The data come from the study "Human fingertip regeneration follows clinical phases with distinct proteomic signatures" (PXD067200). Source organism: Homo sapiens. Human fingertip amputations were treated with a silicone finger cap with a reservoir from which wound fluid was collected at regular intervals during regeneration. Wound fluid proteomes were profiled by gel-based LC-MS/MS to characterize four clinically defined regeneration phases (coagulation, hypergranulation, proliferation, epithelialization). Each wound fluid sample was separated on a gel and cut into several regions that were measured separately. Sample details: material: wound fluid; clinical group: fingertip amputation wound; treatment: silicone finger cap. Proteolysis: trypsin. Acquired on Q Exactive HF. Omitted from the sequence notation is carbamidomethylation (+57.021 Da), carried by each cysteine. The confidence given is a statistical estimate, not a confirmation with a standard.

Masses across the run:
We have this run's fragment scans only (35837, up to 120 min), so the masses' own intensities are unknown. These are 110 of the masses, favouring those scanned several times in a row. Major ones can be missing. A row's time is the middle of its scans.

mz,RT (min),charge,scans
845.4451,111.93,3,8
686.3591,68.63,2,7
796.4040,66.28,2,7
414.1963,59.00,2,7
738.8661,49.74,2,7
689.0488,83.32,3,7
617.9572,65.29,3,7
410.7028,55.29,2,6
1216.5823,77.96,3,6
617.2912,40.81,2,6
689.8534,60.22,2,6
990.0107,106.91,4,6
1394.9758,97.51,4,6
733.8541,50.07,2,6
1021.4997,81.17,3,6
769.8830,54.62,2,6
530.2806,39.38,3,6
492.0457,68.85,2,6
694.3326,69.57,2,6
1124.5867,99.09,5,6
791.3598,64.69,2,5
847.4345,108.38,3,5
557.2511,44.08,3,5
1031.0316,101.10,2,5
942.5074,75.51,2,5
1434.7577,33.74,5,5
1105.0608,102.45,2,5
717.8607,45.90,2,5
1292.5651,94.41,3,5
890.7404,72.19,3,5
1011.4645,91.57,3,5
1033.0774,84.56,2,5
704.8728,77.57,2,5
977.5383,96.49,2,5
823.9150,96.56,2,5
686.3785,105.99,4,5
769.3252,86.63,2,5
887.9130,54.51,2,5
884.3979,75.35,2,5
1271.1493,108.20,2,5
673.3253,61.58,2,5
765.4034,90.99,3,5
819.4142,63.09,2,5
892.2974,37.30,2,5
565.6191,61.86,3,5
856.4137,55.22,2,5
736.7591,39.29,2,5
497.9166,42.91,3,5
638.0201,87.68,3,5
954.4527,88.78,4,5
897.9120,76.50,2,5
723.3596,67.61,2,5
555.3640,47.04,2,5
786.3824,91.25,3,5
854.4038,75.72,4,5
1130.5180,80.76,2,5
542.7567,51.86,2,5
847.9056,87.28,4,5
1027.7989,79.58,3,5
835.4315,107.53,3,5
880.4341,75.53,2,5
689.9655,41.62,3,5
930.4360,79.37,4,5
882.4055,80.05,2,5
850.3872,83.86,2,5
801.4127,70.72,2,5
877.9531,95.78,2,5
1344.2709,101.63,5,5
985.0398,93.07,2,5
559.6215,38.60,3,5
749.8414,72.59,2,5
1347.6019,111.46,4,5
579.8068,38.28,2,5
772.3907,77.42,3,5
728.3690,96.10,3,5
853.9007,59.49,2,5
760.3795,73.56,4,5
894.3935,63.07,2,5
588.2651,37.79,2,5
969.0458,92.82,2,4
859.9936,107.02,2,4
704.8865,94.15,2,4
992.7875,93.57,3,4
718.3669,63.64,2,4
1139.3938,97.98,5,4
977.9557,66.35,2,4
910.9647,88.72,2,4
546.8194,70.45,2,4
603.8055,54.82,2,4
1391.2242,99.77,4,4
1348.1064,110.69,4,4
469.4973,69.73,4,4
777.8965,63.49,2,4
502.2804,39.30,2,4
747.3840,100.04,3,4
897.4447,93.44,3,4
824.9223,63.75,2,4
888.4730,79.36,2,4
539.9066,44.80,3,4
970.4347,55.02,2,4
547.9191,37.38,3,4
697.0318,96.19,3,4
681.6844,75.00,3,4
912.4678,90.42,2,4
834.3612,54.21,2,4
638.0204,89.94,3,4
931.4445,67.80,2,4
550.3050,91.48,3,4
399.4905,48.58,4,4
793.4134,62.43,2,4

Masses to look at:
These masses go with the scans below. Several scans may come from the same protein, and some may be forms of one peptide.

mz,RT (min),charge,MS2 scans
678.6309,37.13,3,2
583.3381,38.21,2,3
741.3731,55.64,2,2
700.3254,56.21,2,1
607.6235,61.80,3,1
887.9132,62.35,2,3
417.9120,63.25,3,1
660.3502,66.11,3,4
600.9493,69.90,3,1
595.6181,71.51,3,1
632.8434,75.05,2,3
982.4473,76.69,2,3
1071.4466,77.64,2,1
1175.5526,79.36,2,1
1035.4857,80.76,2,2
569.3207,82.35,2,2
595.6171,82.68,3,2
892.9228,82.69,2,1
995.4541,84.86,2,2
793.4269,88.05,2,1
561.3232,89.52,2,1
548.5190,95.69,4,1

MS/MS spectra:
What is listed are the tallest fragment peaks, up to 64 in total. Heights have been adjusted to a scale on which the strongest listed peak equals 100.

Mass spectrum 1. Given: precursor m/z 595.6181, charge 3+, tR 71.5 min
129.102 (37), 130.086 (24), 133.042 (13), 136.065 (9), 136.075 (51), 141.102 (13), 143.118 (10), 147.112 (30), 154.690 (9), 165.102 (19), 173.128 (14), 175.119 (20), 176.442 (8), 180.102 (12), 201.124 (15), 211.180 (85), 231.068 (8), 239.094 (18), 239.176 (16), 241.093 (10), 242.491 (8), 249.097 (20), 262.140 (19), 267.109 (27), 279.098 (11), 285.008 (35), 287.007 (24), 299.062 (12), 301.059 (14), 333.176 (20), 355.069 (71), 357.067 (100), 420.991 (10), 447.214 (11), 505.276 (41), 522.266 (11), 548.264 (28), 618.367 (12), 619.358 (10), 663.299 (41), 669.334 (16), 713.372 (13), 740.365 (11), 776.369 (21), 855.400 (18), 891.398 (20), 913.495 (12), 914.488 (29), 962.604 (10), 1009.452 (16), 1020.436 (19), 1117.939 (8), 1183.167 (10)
Assignment: (+26)-VIEHIM(ox)EDLDTNADK [85%]; else something else [15%]
Source protein: Protein S100-A9 (S100A9, P06702)
Labelled peaks: y1-H2O+ = 129.102 | y1-NH3+ = 130.086 | y1+ = 147.112 | a2+ = 211.180 | b2+ = 239.176 | y2+ = 262.140 | y3+ = 333.176 | y4+ = 447.214 | b4+ = 505.276 | y5+ = 548.264 | b5+ = 618.367 | y6+ = 663.299 | y7+ = 776.369 | y8+ = 891.398 | b8+ = 1009.452 | y9+ = 1020.436

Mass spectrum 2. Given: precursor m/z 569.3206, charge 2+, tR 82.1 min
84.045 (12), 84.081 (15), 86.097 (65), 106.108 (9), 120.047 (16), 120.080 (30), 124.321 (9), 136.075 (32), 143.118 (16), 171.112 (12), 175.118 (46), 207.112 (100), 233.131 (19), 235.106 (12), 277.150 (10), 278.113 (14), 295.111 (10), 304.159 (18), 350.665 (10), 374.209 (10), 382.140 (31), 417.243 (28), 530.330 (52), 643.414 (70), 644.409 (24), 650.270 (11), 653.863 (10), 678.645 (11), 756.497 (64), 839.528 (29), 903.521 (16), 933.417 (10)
Assignment: SFM(ox)LLILER [99%]
Source protein: Thyroxine-binding globulin (SERPINA7, P05543)
Labelled peaks: immonium E-H2O = 84.045 | immonium L/I = 86.097 | immonium F = 120.080 | y1+ = 175.118 | a2+ = 207.112 | b2+ = 235.106 | int. FM(ox) = 295.111 | y2+ = 304.159 | int. M(ox)LL = 374.209 | b3+ = 382.140 | y3+ = 417.243 | y4+ = 530.330 | y5+ = 643.414 | y6+ = 756.497 | y7-CH4SO+ = 839.528 | y7+ = 903.521

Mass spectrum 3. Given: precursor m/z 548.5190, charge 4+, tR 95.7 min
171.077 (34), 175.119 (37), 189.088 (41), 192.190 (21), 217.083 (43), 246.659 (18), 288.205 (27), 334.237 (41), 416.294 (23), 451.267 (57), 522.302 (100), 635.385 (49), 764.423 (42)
Assignment: SDLEM(ox)QIESFTEELAYLR picked at isotope +1 [90%]
Source protein: Keratin, type I cytoskeletal 24 (KRT24, Q2M2I5) (or a close relative)
Labelled peaks: y1+ = 175.119 | int. ES-CO = 189.088 | int. ES = 217.083 | y2+ = 288.205 | y3+ = 451.267 | y4+ = 522.302 | y5+ = 635.385 | y6+ = 764.423

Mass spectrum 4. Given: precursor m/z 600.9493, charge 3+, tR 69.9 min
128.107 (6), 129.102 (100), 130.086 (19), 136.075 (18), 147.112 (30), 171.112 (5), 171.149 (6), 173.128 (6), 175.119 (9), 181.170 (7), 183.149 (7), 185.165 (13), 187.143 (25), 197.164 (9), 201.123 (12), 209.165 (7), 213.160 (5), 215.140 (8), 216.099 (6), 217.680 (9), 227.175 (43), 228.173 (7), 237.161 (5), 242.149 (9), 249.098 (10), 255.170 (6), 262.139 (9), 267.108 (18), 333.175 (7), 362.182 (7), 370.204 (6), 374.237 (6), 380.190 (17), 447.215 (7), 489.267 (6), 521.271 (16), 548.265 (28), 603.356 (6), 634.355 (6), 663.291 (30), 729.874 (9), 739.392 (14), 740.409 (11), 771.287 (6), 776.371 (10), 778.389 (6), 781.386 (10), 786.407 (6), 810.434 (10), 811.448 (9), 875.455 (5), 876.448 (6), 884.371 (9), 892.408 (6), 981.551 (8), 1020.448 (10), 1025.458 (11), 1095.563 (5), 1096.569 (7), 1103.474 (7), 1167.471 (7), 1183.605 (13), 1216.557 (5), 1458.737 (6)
Compared with scan 1, this peptide measures about 15.99 Da heavier. Recurring here: that scan's y1+, y2+, y3+, y4+, y5+, y6+, y7+ and y9+. Shifted by that mass: scan 1's b2+ to 255.170, b4+ to 521.271, b5+ to 634.355, b8+ to 1025.458.
Assignment: (ac)-VIEHIM(ox)EDLDTNADK [85%]; else something else [15%]
Source protein: Protein S100-A9 (S100A9, P06702)
Labelled peaks: y1-H2O+ = 129.102 | y1-NH3+ = 130.086 | y1+ = 147.112 | a2+ = 227.175 | b2-H2O+ = 237.161 | b2+ = 255.170 | y2+ = 262.139 | y3+ = 333.175 | int. IEH-H2O = 362.182 | int. IEH = 380.190 | y4+ = 447.215 | b4+ = 521.271 | y5+ = 548.265 | b5+ = 634.355 | y6+ = 663.291 | y7+ = 776.371 | b6+ = 781.386 | b7-H2O+ = 892.408 | y9+ = 1020.448 | b8+ = 1025.458 | y10-CH4SO+ = 1103.474 | y10+ = 1167.471 | y11-CH4SO+ = 1216.557

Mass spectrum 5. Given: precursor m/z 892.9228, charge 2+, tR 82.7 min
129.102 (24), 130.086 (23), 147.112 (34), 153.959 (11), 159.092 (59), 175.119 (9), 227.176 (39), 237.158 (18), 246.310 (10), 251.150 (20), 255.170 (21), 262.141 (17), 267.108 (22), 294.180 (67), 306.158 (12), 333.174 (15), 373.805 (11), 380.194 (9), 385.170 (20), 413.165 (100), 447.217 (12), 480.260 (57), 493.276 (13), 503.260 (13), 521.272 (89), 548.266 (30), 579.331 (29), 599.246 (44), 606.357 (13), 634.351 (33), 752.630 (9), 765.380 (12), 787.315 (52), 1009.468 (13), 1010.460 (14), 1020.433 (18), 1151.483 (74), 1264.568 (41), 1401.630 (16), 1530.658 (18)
Compared with scan 4, the neutral mass is about 16.00 Da lighter. Recurring here: that scan's b4+, b5+, y1+, y2+, y3+, y4+, y5+ and y9+. Moved by the same mass: scan 4's b8+ to 1009.468, y10+ to 1151.483.
Assignment: (ac)-VIEHIMEDLDTNADK [80%]; else something else [20%]
Source protein: Protein S100-A9 (S100A9, P06702), if the peptide is right
Labelled peaks: y1-H2O+ = 129.102 | y1-NH3+ = 130.086 | y1+ = 147.112 | a2+ = 227.176 | b2-H2O+ = 237.158 | int. HI = 251.150 | b2+ = 255.170 | y2+ = 262.141 | int. EH = 267.108 | y3+ = 333.174 | int. IEH = 380.194 | y4+ = 447.217 | a4+ = 493.276 | b4-H2O+ = 503.260 | b4+ = 521.272 | y5+ = 548.266 | a5+ = 606.357 | b5+ = 634.351 | b8+ = 1009.468 | y9+ = 1020.433 | y10+ = 1151.483 | y11+ = 1264.568 | y12+ = 1401.630 | y13+ = 1530.658

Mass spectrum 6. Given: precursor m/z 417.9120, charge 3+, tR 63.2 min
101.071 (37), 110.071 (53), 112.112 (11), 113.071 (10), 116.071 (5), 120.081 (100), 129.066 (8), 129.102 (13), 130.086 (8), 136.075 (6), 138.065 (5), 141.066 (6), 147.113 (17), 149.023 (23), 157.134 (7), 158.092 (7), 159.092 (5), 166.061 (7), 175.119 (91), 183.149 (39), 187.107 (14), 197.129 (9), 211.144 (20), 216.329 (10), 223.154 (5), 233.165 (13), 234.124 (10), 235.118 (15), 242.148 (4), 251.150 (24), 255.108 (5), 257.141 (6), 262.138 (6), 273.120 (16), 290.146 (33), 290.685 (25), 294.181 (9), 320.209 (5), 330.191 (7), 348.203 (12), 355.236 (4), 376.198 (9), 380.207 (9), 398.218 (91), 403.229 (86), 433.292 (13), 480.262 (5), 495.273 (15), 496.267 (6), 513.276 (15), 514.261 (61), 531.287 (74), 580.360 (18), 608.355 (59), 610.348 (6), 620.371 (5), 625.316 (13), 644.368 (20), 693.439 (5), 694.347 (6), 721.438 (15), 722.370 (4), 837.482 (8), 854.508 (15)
Assignment: FLHPIIQIDR [99%]
Source protein: Thyroxine-binding globulin (SERPINA7, P05543)
Labelled peaks: immonium Q = 101.071 | immonium H = 110.071 | immonium F = 120.081 | y1-NH3+ = 158.092 | y1+ = 175.119 | int. PI-CO = 183.149 | int. PI = 211.144 | int. LH-CO = 223.154 | a2+ = 233.165 | int. HP = 235.118 | int. IQ = 242.148 | int. LH = 251.150 | y4-H2O++ = 257.141 | y2-NH3+ = 273.120 | y2+ = 290.146 | int. LHP = 348.203 | int. IIQ = 355.236 | b3-H2O+ = 380.207 | b3+ = 398.218 | y3+ = 403.229 | b4+ = 495.273 | y4-H2O+ = 513.276 | y4-NH3+ = 514.261 | y4+ = 531.287 | a5+ = 580.360 | b5+ = 608.355 | y5+ = 644.368 | a6+ = 693.439 | b6+ = 721.438 | y7-NH3+ = 837.482 | y7+ = 854.508

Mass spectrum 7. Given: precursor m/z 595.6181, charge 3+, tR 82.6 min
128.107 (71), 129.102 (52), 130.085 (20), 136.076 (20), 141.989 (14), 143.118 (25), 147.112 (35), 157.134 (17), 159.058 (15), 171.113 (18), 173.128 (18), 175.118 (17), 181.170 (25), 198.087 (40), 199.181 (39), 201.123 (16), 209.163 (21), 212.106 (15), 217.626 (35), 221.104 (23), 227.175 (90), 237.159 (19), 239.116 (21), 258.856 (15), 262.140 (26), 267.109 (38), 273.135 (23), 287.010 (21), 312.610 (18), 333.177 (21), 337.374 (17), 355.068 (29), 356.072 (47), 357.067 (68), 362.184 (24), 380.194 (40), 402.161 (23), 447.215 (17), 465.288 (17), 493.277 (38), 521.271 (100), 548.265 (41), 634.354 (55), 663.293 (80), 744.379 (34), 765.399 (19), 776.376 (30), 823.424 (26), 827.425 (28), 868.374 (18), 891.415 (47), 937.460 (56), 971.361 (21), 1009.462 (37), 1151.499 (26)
Compared with scan 4, this peptide measures about 15.99 Da lighter. The peaks in common include scan 4's b5+, y1+, y2+, y3+, y4+, y5+, y6+ and y7+. Moved by the same mass: scan 4's b6+ to 765.399, b8+ to 1009.462, y10+ to 1151.499.
Assignment: (ac)-VIEHIMEDLDTNADK [85%]; else something else [15%]
Source protein: Protein S100-A9 (S100A9, P06702)
Labelled peaks: y1-H2O+ = 129.102 | y1-NH3+ = 130.085 | y1+ = 147.112 | a2+ = 227.175 | b2-H2O+ = 237.159 | y2+ = 262.140 | y3+ = 333.177 | int. IEH-H2O = 362.184 | int. IEH = 380.194 | int. DTNA = 402.161 | y4+ = 447.215 | a4+ = 493.277 | b4+ = 521.271 | y5+ = 548.265 | b5+ = 634.354 | y6+ = 663.293 | b6+ = 765.399 | y7+ = 776.376 | y8+ = 891.415 | b8+ = 1009.462 | y10+ = 1151.499

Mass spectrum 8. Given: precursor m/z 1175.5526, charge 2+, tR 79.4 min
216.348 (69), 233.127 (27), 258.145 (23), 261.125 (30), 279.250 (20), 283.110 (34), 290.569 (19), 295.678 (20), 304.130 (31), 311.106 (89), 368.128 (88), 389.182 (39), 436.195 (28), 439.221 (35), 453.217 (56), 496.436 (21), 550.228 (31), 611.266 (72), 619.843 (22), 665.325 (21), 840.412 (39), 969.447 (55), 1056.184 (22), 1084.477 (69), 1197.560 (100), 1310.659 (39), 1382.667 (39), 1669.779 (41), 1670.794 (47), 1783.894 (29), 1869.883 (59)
Assignment: M(ox)YGISLCQAILDETKGDYEK [99%]
Source protein: Annexin A1 (ANXA1, P04083)
Labelled peaks: y2-H2O+ = 258.145 | a2+ = 283.110 | b3-CH4SO+ = 304.130 | b2+ = 311.106 | b3+ = 368.128 | y3+ = 439.221 | b5-H2O+ = 550.228 | y5+ = 611.266 | y7+ = 840.412 | y8+ = 969.447 | y9+ = 1084.477 | y10+ = 1197.560 | y11+ = 1310.659 | y14+ = 1669.779 | y14+ isotope = 1670.794 | y16+ = 1869.883

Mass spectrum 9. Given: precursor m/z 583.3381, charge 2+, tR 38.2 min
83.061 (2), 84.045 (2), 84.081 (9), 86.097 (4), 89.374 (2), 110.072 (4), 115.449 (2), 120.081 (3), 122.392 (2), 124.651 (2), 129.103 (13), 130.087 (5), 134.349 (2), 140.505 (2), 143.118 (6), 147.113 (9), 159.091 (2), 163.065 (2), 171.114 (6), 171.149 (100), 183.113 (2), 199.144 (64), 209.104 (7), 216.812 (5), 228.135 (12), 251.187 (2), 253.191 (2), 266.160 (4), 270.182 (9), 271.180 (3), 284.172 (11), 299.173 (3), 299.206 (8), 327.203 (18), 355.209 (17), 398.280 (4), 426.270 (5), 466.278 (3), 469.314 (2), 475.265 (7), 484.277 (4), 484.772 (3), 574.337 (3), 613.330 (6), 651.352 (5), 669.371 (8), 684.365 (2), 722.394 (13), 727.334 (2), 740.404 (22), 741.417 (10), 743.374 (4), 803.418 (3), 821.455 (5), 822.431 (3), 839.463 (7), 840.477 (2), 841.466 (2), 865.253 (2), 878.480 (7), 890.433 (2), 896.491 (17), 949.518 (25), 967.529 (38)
Assignment: unknown

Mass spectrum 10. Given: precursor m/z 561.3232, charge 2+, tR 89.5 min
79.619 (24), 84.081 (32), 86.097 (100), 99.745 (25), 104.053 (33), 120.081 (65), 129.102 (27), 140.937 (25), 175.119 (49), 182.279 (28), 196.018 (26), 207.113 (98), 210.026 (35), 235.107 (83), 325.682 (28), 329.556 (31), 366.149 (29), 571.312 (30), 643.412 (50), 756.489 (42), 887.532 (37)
Compared with scan 2, the neutral mass is about 15.99 Da lighter. The peaks in common include that scan's b2+, y1+, y5+ and y6+. Moved by the same mass: scan 2's b3+ to 366.149, y7+ to 887.532.
Assignment: SFMLLILER [99%]
Source protein: Thyroxine-binding globulin (SERPINA7, P05543)
Labelled peaks: immonium L/I = 86.097 | immonium M = 104.053 | immonium F = 120.081 | y1+ = 175.119 | a2+ = 207.113 | b2+ = 235.107 | b3+ = 366.149 | y5+ = 643.412 | y6+ = 756.489 | y7+ = 887.532

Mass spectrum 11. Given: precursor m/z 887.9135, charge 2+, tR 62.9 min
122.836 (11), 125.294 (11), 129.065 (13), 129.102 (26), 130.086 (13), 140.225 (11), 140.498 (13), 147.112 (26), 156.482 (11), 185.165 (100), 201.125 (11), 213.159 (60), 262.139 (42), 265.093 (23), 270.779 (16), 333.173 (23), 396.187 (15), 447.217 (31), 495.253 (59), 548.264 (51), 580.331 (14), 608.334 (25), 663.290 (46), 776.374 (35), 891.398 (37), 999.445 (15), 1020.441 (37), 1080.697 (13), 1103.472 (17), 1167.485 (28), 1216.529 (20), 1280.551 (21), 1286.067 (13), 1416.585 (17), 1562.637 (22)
Relative to scan 1, the neutral mass is about 10.02 Da lighter. The peaks in common include that scan's y2+, y3+, y4+, y5+, y6+, y7+, y8+ and y9+. Moved by the same mass: scan 1's b4+ to 495.253, b5+ to 608.334, b8+ to 999.445.
Assignment: VIEH(ox)IM(ox)EDLDTNADK [75%]; else something else [25%]
Source protein: Protein S100-A9 (S100A9, P06702), if the peptide is right
Labelled peaks: y1-H2O+ = 129.102 | y1-NH3+ = 130.086 | y1+ = 147.112 | a2+ = 185.165 | b2+ = 213.159 | y2+ = 262.139 | y3+ = 333.173 | int. IEH(ox) = 396.187 | y4+ = 447.217 | b4+ = 495.253 | y5+ = 548.264 | b5+ = 608.334 | y6+ = 663.290 | y7+ = 776.374 | y8+ = 891.398 | b8+ = 999.445 | y9+ = 1020.441 | y10-CH4SO+ = 1103.472 | y10+ = 1167.485 | y11+ = 1280.551 | y12-NH3+ = 1416.585 | y13+ = 1562.637

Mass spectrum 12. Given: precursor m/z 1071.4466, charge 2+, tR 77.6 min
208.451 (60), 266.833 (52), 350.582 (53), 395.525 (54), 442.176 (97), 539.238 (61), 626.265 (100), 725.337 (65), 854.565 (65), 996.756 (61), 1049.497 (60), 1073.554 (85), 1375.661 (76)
Assignment: M(ox)FFTCGPNEAM(ox)VVSGFCR [60%]; else something else [40%]
Source protein: Flotillin-1 (FLOT1, O75955), if the peptide is right
Labelled peaks: b3+ = 442.176 | y4+ = 539.238 | y5+ = 626.265 | y6+ = 725.337

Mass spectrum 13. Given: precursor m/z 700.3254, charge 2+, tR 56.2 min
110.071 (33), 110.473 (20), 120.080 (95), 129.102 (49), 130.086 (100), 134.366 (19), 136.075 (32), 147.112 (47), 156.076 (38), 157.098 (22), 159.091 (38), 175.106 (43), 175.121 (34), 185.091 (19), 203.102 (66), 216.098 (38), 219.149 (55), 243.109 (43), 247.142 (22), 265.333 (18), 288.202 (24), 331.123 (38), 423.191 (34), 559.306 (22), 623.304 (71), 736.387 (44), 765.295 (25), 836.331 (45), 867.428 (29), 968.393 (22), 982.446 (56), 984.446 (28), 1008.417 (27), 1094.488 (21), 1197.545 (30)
Assignment: TTSQDMLSIM(ox)EK [99%]
Source protein: Plasma protease C1 inhibitor (SERPING1, P05155)
Labelled peaks: y1-H2O+ = 129.102 | y1-NH3+ = 130.086 | y1+ = 147.112 | a2+ = 175.106 | b2-H2O+ = 185.091 | b2+ = 203.102 | int. SQ = 216.098 | int. SQD = 331.123 | y3+ = 423.191 | y5-CH4SO+ = 559.306 | y5+ = 623.304 | y6+ = 736.387 | y7+ = 867.428 | y8+ = 982.446 | y10+ = 1197.545

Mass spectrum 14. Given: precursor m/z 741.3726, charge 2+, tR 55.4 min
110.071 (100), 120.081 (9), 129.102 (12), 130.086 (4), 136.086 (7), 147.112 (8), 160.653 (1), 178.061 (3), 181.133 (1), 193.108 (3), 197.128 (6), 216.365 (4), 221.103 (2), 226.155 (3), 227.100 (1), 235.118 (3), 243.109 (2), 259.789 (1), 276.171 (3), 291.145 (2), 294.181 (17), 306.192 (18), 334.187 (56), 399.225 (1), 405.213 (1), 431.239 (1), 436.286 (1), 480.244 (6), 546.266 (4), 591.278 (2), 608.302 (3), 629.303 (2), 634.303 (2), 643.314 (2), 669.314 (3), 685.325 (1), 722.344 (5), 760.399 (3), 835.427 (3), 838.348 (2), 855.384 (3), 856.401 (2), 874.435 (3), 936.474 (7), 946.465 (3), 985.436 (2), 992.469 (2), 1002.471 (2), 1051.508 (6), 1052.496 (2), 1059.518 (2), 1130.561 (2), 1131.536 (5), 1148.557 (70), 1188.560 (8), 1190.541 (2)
Assignment: (+26)-LGHPDTLNQGEFK [90%]
Source protein: Protein S100-A9 (S100A9, P06702)
Labelled peaks: immonium H = 110.071 | immonium F = 120.081 | y1-H2O+ = 129.102 | y1-NH3+ = 130.086 | y1+ = 147.112 | b2+ = 197.128 | int. HP = 235.118 | int. NQ = 243.109 | y2-H2O+ = 276.171 | y2+ = 294.181 | a3+ = 306.192 | b3+ = 334.187 | y3-H2O+ = 405.213 | b4+ = 431.239 | y4+ = 480.244 | b5+ = 546.266 | y5-NH3+ = 591.278 | y5+ = 608.302 | b6-H2O+ = 629.303 | y11-H2O++ = 634.303 | y11++ = 643.314 | int. PDTLNQ = 669.314 | y6+ = 722.344 | b7+ = 760.399 | y7+ = 835.427 | b8+ = 874.435 | y8+ = 936.474 | y9+ = 1051.508 | b10+ = 1059.518 | y10-NH3+ = 1131.536 | y10+ = 1148.557 | b11+ = 1188.560

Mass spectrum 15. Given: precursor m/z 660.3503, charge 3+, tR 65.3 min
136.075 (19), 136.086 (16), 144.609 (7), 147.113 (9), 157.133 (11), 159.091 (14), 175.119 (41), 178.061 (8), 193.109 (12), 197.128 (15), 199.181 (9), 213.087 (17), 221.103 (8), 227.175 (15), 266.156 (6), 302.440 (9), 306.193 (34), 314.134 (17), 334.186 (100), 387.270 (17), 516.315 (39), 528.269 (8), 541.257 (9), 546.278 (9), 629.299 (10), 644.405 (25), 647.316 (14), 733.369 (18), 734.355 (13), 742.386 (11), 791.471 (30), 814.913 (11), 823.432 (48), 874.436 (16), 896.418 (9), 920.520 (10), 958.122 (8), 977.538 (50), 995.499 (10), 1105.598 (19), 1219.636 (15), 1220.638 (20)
Against scan 14, the neutral mass is about 497.30 Da heavier. Shared peaks include scan 14's b2+, b3+, b5+ and b8+. Shifted by that mass: scan 14's y1+ to 644.405 (y5+ here), y2+ to 791.471 (y6+ here), y4+ to 977.538 (y8+ here), y5+ to 1105.598 (y9+ here), y6+ to 1219.636 (y10+ here).
Assignment: (+26)-LGHPDTLNQGEFKELVR [90%]
Source protein: Protein S100-A9 (S100A9, P06702)
Labelled peaks: y1+ = 175.119 | b2+ = 197.128 | int. PD = 213.087 | a3+ = 306.193 | int. PDT = 314.134 | b3+ = 334.186 | y3+ = 387.270 | y4+ = 516.315 | int. PDTLN = 541.257 | b5+ = 546.278 | b6-H2O+ = 629.299 | y5+ = 644.405 | b6+ = 647.316 | b7-H2O+ = 742.386 | y6+ = 791.471 | y14-NH3++ = 814.913 | y14++ = 823.432 | b8+ = 874.436 | y7+ = 920.520 | y8+ = 977.538 | y9+ = 1105.598 | y10+ = 1219.636 | y10+ isotope = 1220.638

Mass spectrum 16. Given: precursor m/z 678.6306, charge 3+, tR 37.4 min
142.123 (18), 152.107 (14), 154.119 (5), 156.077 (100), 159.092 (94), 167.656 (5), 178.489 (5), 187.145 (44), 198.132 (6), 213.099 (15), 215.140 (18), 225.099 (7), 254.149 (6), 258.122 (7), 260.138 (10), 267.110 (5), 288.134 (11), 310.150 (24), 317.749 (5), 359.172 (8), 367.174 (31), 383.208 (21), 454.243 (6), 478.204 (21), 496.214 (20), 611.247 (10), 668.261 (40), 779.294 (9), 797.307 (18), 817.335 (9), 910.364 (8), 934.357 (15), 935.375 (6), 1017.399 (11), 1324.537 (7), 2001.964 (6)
Assignment: LTWASHEKM(ox)HEGDEGPGH [90%]; else LTWASH(ox)EKMHEGDEGPGH [10%]
Localization is not certain.
Source protein: Protein S100-A9 (S100A9, P06702)
Labelled peaks under the best match: y1+ = 156.077 | immonium W = 159.092 | a2+ = 187.145 | y2+ = 213.099 | b2+ = 215.140 | int. SH = 225.099 | int. WA = 258.122 | int. TW-CO = 260.138 | int. HE = 267.110 | int. TW = 288.134 | y3+ = 310.150 | int. TWA = 359.172 | y4+ = 367.174 | b3-H2O+ = 383.208 | b4-H2O+ = 454.243 | y5-H2O+ = 478.204 | y5+ = 496.214 | y6+ = 611.247 | y7+ = 668.261 | y8-H2O+ = 779.294 | y8+ = 797.307 | y15++ = 817.335 | y16++ = 910.364 | y9+ = 934.357 | y10-CH4SO+ = 1017.399

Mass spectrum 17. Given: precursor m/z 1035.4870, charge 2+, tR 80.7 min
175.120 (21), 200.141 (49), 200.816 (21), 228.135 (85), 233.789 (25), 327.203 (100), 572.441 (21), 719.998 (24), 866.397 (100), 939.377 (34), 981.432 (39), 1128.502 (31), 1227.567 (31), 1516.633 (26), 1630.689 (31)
Assignment: NLVINCEVFDPQEHENI [99%]
Source protein: Histidine-rich glycoprotein (HRG, P04196)
Labelled peaks: a2+ = 200.141 | b2+ = 228.135 | b3+ = 327.203 | y7+ = 866.397 | y8+ = 981.432 | y9+ = 1128.502 | y10+ = 1227.567 | y12+ = 1516.633 | y13+ = 1630.689

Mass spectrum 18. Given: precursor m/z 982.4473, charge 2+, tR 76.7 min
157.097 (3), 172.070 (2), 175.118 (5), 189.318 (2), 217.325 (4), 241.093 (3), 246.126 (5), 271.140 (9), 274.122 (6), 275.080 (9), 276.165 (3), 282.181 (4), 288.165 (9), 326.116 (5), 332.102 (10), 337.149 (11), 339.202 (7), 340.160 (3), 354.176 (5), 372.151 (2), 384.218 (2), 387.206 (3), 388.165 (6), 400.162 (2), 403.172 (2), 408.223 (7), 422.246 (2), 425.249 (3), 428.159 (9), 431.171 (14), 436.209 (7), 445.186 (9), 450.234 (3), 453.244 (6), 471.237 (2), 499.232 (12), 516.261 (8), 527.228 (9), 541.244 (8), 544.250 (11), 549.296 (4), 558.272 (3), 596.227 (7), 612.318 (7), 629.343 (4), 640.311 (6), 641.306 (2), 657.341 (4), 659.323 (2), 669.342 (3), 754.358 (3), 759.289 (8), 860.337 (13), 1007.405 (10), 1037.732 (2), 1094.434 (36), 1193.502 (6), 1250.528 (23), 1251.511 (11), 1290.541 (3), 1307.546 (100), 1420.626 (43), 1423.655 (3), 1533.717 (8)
Assignment: VGNCLIGGVSFTYCCTR [99%]
Source protein: Defensin alpha 4 (DEFA4, P12838)
Labelled peaks: b2+ = 157.097 | int. GN = 172.070 | y1+ = 175.118 | int. CL-CO = 246.126 | b3+ = 271.140 | int. CL = 274.122 | int. NC = 275.080 | y2+ = 276.165 | int. GNC = 332.102 | int. CLI = 387.206 | int. NCL = 388.165 | a4+ = 403.172 | b4+ = 431.171 | int. GNCL = 445.186 | a5+ = 516.261 | b5-NH3+ = 527.228 | b5+ = 544.250 | y4+ = 596.227 | a6+ = 629.343 | b6-NH3+ = 640.311 | b6+ = 657.341 | b8-NH3+ = 754.358 | y5+ = 759.289 | y6+ = 860.337 | y7+ = 1007.405 | y8+ = 1094.434 | y9+ = 1193.502 | y10+ = 1250.528 | y11+ = 1307.546 | y12+ = 1420.626 | y13+ = 1533.717

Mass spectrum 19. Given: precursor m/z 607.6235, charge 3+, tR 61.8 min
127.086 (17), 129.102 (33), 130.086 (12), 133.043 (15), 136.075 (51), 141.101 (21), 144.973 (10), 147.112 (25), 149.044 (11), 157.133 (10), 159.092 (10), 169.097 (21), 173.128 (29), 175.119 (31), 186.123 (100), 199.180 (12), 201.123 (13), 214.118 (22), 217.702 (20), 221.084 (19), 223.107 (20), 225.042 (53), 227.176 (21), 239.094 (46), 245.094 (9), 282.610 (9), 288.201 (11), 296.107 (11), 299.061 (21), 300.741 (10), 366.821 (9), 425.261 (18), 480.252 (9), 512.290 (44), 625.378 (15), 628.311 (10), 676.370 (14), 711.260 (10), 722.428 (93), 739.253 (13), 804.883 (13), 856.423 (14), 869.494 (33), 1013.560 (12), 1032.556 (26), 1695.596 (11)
Assignment: NVCYDHYFPISHIR [99%]
Source protein: Gap junction beta-2 protein (GJB2, P29033)
Labelled peaks: immonium C(cam) = 133.043 | immonium Y = 136.075 | int. IS-CO = 173.128 | y1+ = 175.119 | a2+ = 186.123 | int. IS = 201.123 | b2+ = 214.118 | y2+ = 288.201 | y3+ = 425.261 | y4+ = 512.290 | y5+ = 625.378 | y6+ = 722.428 | y7+ = 869.494 | y8+ = 1032.556

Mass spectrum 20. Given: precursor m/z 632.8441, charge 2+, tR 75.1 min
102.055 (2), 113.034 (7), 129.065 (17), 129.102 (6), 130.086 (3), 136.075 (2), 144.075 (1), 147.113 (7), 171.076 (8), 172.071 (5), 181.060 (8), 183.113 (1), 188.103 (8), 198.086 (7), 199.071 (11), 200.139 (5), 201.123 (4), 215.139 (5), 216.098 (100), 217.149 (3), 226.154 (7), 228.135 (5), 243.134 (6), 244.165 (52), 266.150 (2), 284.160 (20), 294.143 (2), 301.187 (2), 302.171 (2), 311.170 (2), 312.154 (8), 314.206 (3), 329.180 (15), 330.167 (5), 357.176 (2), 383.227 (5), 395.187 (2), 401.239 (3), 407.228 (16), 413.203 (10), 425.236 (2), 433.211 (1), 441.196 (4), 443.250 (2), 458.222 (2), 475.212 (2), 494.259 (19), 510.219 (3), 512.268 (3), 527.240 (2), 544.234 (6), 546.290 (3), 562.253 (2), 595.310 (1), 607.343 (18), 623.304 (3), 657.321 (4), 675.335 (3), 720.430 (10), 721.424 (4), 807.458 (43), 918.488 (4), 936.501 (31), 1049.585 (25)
Assignment: TNLESILSYPK [99%]
Source protein: Plasma protease C1 inhibitor (SERPING1, P05155)
Labelled peaks: immonium E = 102.055 | y1-H2O+ = 129.102 | y1-NH3+ = 130.086 | immonium Y = 136.075 | y1+ = 147.113 | int. SI-H2O = 183.113 | a2+ = 188.103 | b2-H2O+ = 198.086 | b2-NH3+ = 199.071 | int. NL-CO = 200.139 | int. SI = 201.123 | int. LE-CO = 215.139 | b2+ = 216.098 | y2-H2O+ = 226.154 | int. NL = 228.135 | int. LE = 243.134 | y2+ = 244.165 | a3+ = 301.187 | b3-H2O+ = 311.170 | b3-NH3+ = 312.154 | int. SIL = 314.206 | b3+ = 329.180 | int. LES = 330.167 | int. NLE = 357.176 | int. SILS = 401.239 | y3+ = 407.228 | b4-NH3+ = 441.196 | int. LESI = 443.250 | b4+ = 458.222 | y4+ = 494.259 | b5-H2O+ = 527.240 | y5+ = 607.343 | y6+ = 720.430 | y7+ = 807.458 | y8-H2O+ = 918.488 | y8+ = 936.501 | y9+ = 1049.585

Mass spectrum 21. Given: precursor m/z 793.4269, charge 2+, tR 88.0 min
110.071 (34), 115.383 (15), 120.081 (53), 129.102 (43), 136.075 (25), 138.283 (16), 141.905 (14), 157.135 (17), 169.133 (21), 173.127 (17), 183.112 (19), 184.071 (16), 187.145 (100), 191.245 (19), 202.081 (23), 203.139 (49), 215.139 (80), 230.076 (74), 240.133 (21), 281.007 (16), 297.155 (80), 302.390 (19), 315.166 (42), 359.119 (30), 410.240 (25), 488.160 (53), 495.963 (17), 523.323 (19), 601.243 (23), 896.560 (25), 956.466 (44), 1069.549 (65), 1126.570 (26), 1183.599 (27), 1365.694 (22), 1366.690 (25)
Assignment: NDEELNKLLGGVTIA [99%]
Source protein: Histone H2A type 1-A (H2AC1, Q96QV6) (or a close relative)
Labelled peaks: a2+ = 202.081 | y2+ = 203.139 | b2+ = 230.076 | int. GGVT = 315.166 | b3+ = 359.119 | b4+ = 488.160 | b5+ = 601.243 | b8+ = 956.466 | b9+ = 1069.549 | b10+ = 1126.570 | b11+ = 1183.599 | b13-H2O+ = 1365.694 | b13-NH3+ = 1366.690

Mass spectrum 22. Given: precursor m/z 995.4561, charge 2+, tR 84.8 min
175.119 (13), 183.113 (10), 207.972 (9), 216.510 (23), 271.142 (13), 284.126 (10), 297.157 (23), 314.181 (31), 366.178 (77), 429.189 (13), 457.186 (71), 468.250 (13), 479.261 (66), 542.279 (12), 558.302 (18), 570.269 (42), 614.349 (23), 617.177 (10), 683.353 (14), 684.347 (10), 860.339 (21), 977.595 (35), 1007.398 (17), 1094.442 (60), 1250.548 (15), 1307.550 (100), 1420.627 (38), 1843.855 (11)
Against scan 18, this peptide measures about 26.02 Da heavier. Shared peaks include that scan's y1+, y6+, y7+, y8+, y11+ and y12+. Moved by the same mass: that scan's b2+ to 183.113, b3+ to 297.157, b4+ to 457.186, b5+ to 570.269, b6+ to 683.353.
Assignment: (+26)-VGNCLIGGVSFTYCCTR [90%]
Source protein: Defensin alpha 4 (DEFA4, P12838)
Labelled peaks: y1+ = 175.119 | b2+ = 183.113 | b3+ = 297.157 | a4+ = 429.189 | b4+ = 457.186 | a5+ = 542.279 | b5+ = 570.269 | b6+ = 683.353 | y6+ = 860.339 | y7+ = 1007.398 | y8+ = 1094.442 | y11+ = 1307.550 | y12+ = 1420.627

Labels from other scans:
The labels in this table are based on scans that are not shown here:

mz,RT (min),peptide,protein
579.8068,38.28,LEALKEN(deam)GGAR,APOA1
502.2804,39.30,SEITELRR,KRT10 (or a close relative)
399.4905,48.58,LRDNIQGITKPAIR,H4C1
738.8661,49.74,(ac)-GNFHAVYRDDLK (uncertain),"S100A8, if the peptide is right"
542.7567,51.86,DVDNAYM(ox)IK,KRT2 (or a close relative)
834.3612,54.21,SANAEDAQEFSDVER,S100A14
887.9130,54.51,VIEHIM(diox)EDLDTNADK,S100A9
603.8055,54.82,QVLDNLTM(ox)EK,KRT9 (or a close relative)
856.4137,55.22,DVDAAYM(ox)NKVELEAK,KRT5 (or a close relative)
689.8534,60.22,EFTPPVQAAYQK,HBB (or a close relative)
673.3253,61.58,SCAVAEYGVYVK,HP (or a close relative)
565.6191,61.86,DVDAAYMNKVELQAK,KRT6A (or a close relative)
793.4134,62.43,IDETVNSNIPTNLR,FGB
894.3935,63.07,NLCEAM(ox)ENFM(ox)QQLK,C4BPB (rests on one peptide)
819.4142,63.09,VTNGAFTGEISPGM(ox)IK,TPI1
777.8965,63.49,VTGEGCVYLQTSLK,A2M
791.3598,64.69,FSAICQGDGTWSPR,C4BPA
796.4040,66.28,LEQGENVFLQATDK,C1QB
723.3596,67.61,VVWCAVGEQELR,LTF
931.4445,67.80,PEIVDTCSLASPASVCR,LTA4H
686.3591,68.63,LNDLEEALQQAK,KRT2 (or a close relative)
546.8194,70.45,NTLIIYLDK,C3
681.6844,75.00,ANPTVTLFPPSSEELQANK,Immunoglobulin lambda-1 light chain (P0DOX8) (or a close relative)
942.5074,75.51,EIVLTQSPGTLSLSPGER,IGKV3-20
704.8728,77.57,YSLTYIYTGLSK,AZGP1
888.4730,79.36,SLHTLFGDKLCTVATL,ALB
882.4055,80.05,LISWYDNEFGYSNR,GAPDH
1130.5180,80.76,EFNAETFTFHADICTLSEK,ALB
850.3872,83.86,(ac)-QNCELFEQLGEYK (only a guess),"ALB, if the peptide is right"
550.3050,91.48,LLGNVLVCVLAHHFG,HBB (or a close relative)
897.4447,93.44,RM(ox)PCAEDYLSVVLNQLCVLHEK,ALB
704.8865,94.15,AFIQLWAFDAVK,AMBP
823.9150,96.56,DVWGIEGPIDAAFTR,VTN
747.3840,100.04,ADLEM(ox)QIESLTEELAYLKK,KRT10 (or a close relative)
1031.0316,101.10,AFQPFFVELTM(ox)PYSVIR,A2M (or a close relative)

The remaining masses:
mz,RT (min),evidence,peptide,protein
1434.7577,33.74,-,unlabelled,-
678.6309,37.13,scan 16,LTWASHEKM(ox)HEGDEGPGH (site uncertain),S100A9
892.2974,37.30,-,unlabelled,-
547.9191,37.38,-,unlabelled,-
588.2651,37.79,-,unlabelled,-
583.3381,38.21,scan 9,unlabelled,-
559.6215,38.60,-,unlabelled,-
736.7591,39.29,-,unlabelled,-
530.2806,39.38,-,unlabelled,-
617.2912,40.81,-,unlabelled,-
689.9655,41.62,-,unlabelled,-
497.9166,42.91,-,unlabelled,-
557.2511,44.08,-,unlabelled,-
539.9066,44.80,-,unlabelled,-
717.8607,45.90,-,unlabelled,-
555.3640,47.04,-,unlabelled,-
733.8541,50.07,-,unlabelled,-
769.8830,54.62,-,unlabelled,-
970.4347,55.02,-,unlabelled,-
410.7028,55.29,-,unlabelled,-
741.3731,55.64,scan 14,(+26)-LGHPDTLNQGEFK,S100A9
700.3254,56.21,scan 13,TTSQDMLSIM(ox)EK,SERPING1
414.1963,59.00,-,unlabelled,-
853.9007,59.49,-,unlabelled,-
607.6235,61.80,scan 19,NVCYDHYFPISHIR,GJB2
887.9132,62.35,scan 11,VIEH(ox)IM(ox)EDLDTNADK (uncertain),"S100A9, if the peptide is right"
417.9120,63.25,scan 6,FLHPIIQIDR,SERPINA7
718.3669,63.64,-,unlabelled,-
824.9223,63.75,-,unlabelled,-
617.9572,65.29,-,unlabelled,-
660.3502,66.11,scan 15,(+26)-LGHPDTLNQGEFKELVR,S100A9
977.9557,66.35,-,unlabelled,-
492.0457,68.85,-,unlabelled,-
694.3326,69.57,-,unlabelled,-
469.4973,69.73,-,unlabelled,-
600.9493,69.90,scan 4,(ac)-VIEHIM(ox)EDLDTNADK,S100A9
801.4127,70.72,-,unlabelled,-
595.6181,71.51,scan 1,(+26)-VIEHIM(ox)EDLDTNADK,S100A9
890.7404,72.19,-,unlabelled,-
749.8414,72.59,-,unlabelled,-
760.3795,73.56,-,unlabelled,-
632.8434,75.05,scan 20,TNLESILSYPK,SERPING1
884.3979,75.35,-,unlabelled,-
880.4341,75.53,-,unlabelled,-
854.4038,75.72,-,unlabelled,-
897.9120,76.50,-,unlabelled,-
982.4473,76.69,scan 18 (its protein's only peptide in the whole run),VGNCLIGGVSFTYCCTR,DEFA4 (rests on one peptide)
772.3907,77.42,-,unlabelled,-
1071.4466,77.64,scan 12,M(ox)FFTCGPNEAM(ox)VVSGFCR (uncertain),"FLOT1, if the peptide is right"
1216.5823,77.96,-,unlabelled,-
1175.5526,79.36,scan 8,M(ox)YGISLCQAILDETKGDYEK,ANXA1
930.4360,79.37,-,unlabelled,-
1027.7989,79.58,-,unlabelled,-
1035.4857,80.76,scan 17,NLVINCEVFDPQEHENI,HRG
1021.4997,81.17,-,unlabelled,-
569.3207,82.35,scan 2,SFM(ox)LLILER,SERPINA7
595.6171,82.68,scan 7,(ac)-VIEHIMEDLDTNADK,S100A9
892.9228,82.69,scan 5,(ac)-VIEHIMEDLDTNADK (uncertain),"S100A9, if the peptide is right"
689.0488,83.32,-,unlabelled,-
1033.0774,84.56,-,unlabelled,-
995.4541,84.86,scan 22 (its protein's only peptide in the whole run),(+26)-VGNCLIGGVSFTYCCTR,DEFA4 (rests on one peptide)
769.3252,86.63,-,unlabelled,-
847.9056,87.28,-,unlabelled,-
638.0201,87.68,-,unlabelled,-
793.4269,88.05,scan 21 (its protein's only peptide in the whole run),NDEELNKLLGGVTIA,H2AC1 (or a close relative) (rests on one peptide)
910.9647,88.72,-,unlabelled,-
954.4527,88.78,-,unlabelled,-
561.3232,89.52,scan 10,SFMLLILER,SERPINA7
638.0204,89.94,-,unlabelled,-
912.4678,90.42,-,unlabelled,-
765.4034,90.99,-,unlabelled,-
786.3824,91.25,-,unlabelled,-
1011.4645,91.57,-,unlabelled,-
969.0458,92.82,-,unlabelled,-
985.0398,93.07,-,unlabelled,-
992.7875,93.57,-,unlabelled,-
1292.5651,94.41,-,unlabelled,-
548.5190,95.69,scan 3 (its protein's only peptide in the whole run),SDLEM(ox)QIESFTEELAYLR picked at isotope +1,KRT24 (or a close relative) (rests on one peptide)
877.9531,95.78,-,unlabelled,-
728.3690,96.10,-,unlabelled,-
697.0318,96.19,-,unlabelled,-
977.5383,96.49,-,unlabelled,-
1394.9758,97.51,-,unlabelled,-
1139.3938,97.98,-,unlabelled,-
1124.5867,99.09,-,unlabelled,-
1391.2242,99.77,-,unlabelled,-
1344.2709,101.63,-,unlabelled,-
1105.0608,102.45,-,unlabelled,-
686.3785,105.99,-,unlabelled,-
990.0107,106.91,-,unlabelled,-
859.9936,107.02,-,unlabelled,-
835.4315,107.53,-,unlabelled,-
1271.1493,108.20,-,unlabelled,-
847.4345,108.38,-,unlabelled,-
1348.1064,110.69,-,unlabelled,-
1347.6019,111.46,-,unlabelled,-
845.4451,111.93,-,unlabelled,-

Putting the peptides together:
- Scans 1, 4, 7, 14, 15 and 16: 4 peptides of Protein S100-A9 (S100A9, P06702). These scans cover residues 26-42, 58-72 and 86-103 of its 114 residues. Scans 5 and 11 may belong here too.
- Scans 2, 6 and 10: 2 peptides of Thyroxine-binding globulin (SERPINA7, P05543). These scans cover residues 380-398 of its 415 residues.
- Scans 13 and 20: 2 peptides of Plasma protease C1 inhibitor (SERPING1, P05155). These scans cover residues 191-201 and 404-415 of its 500 residues.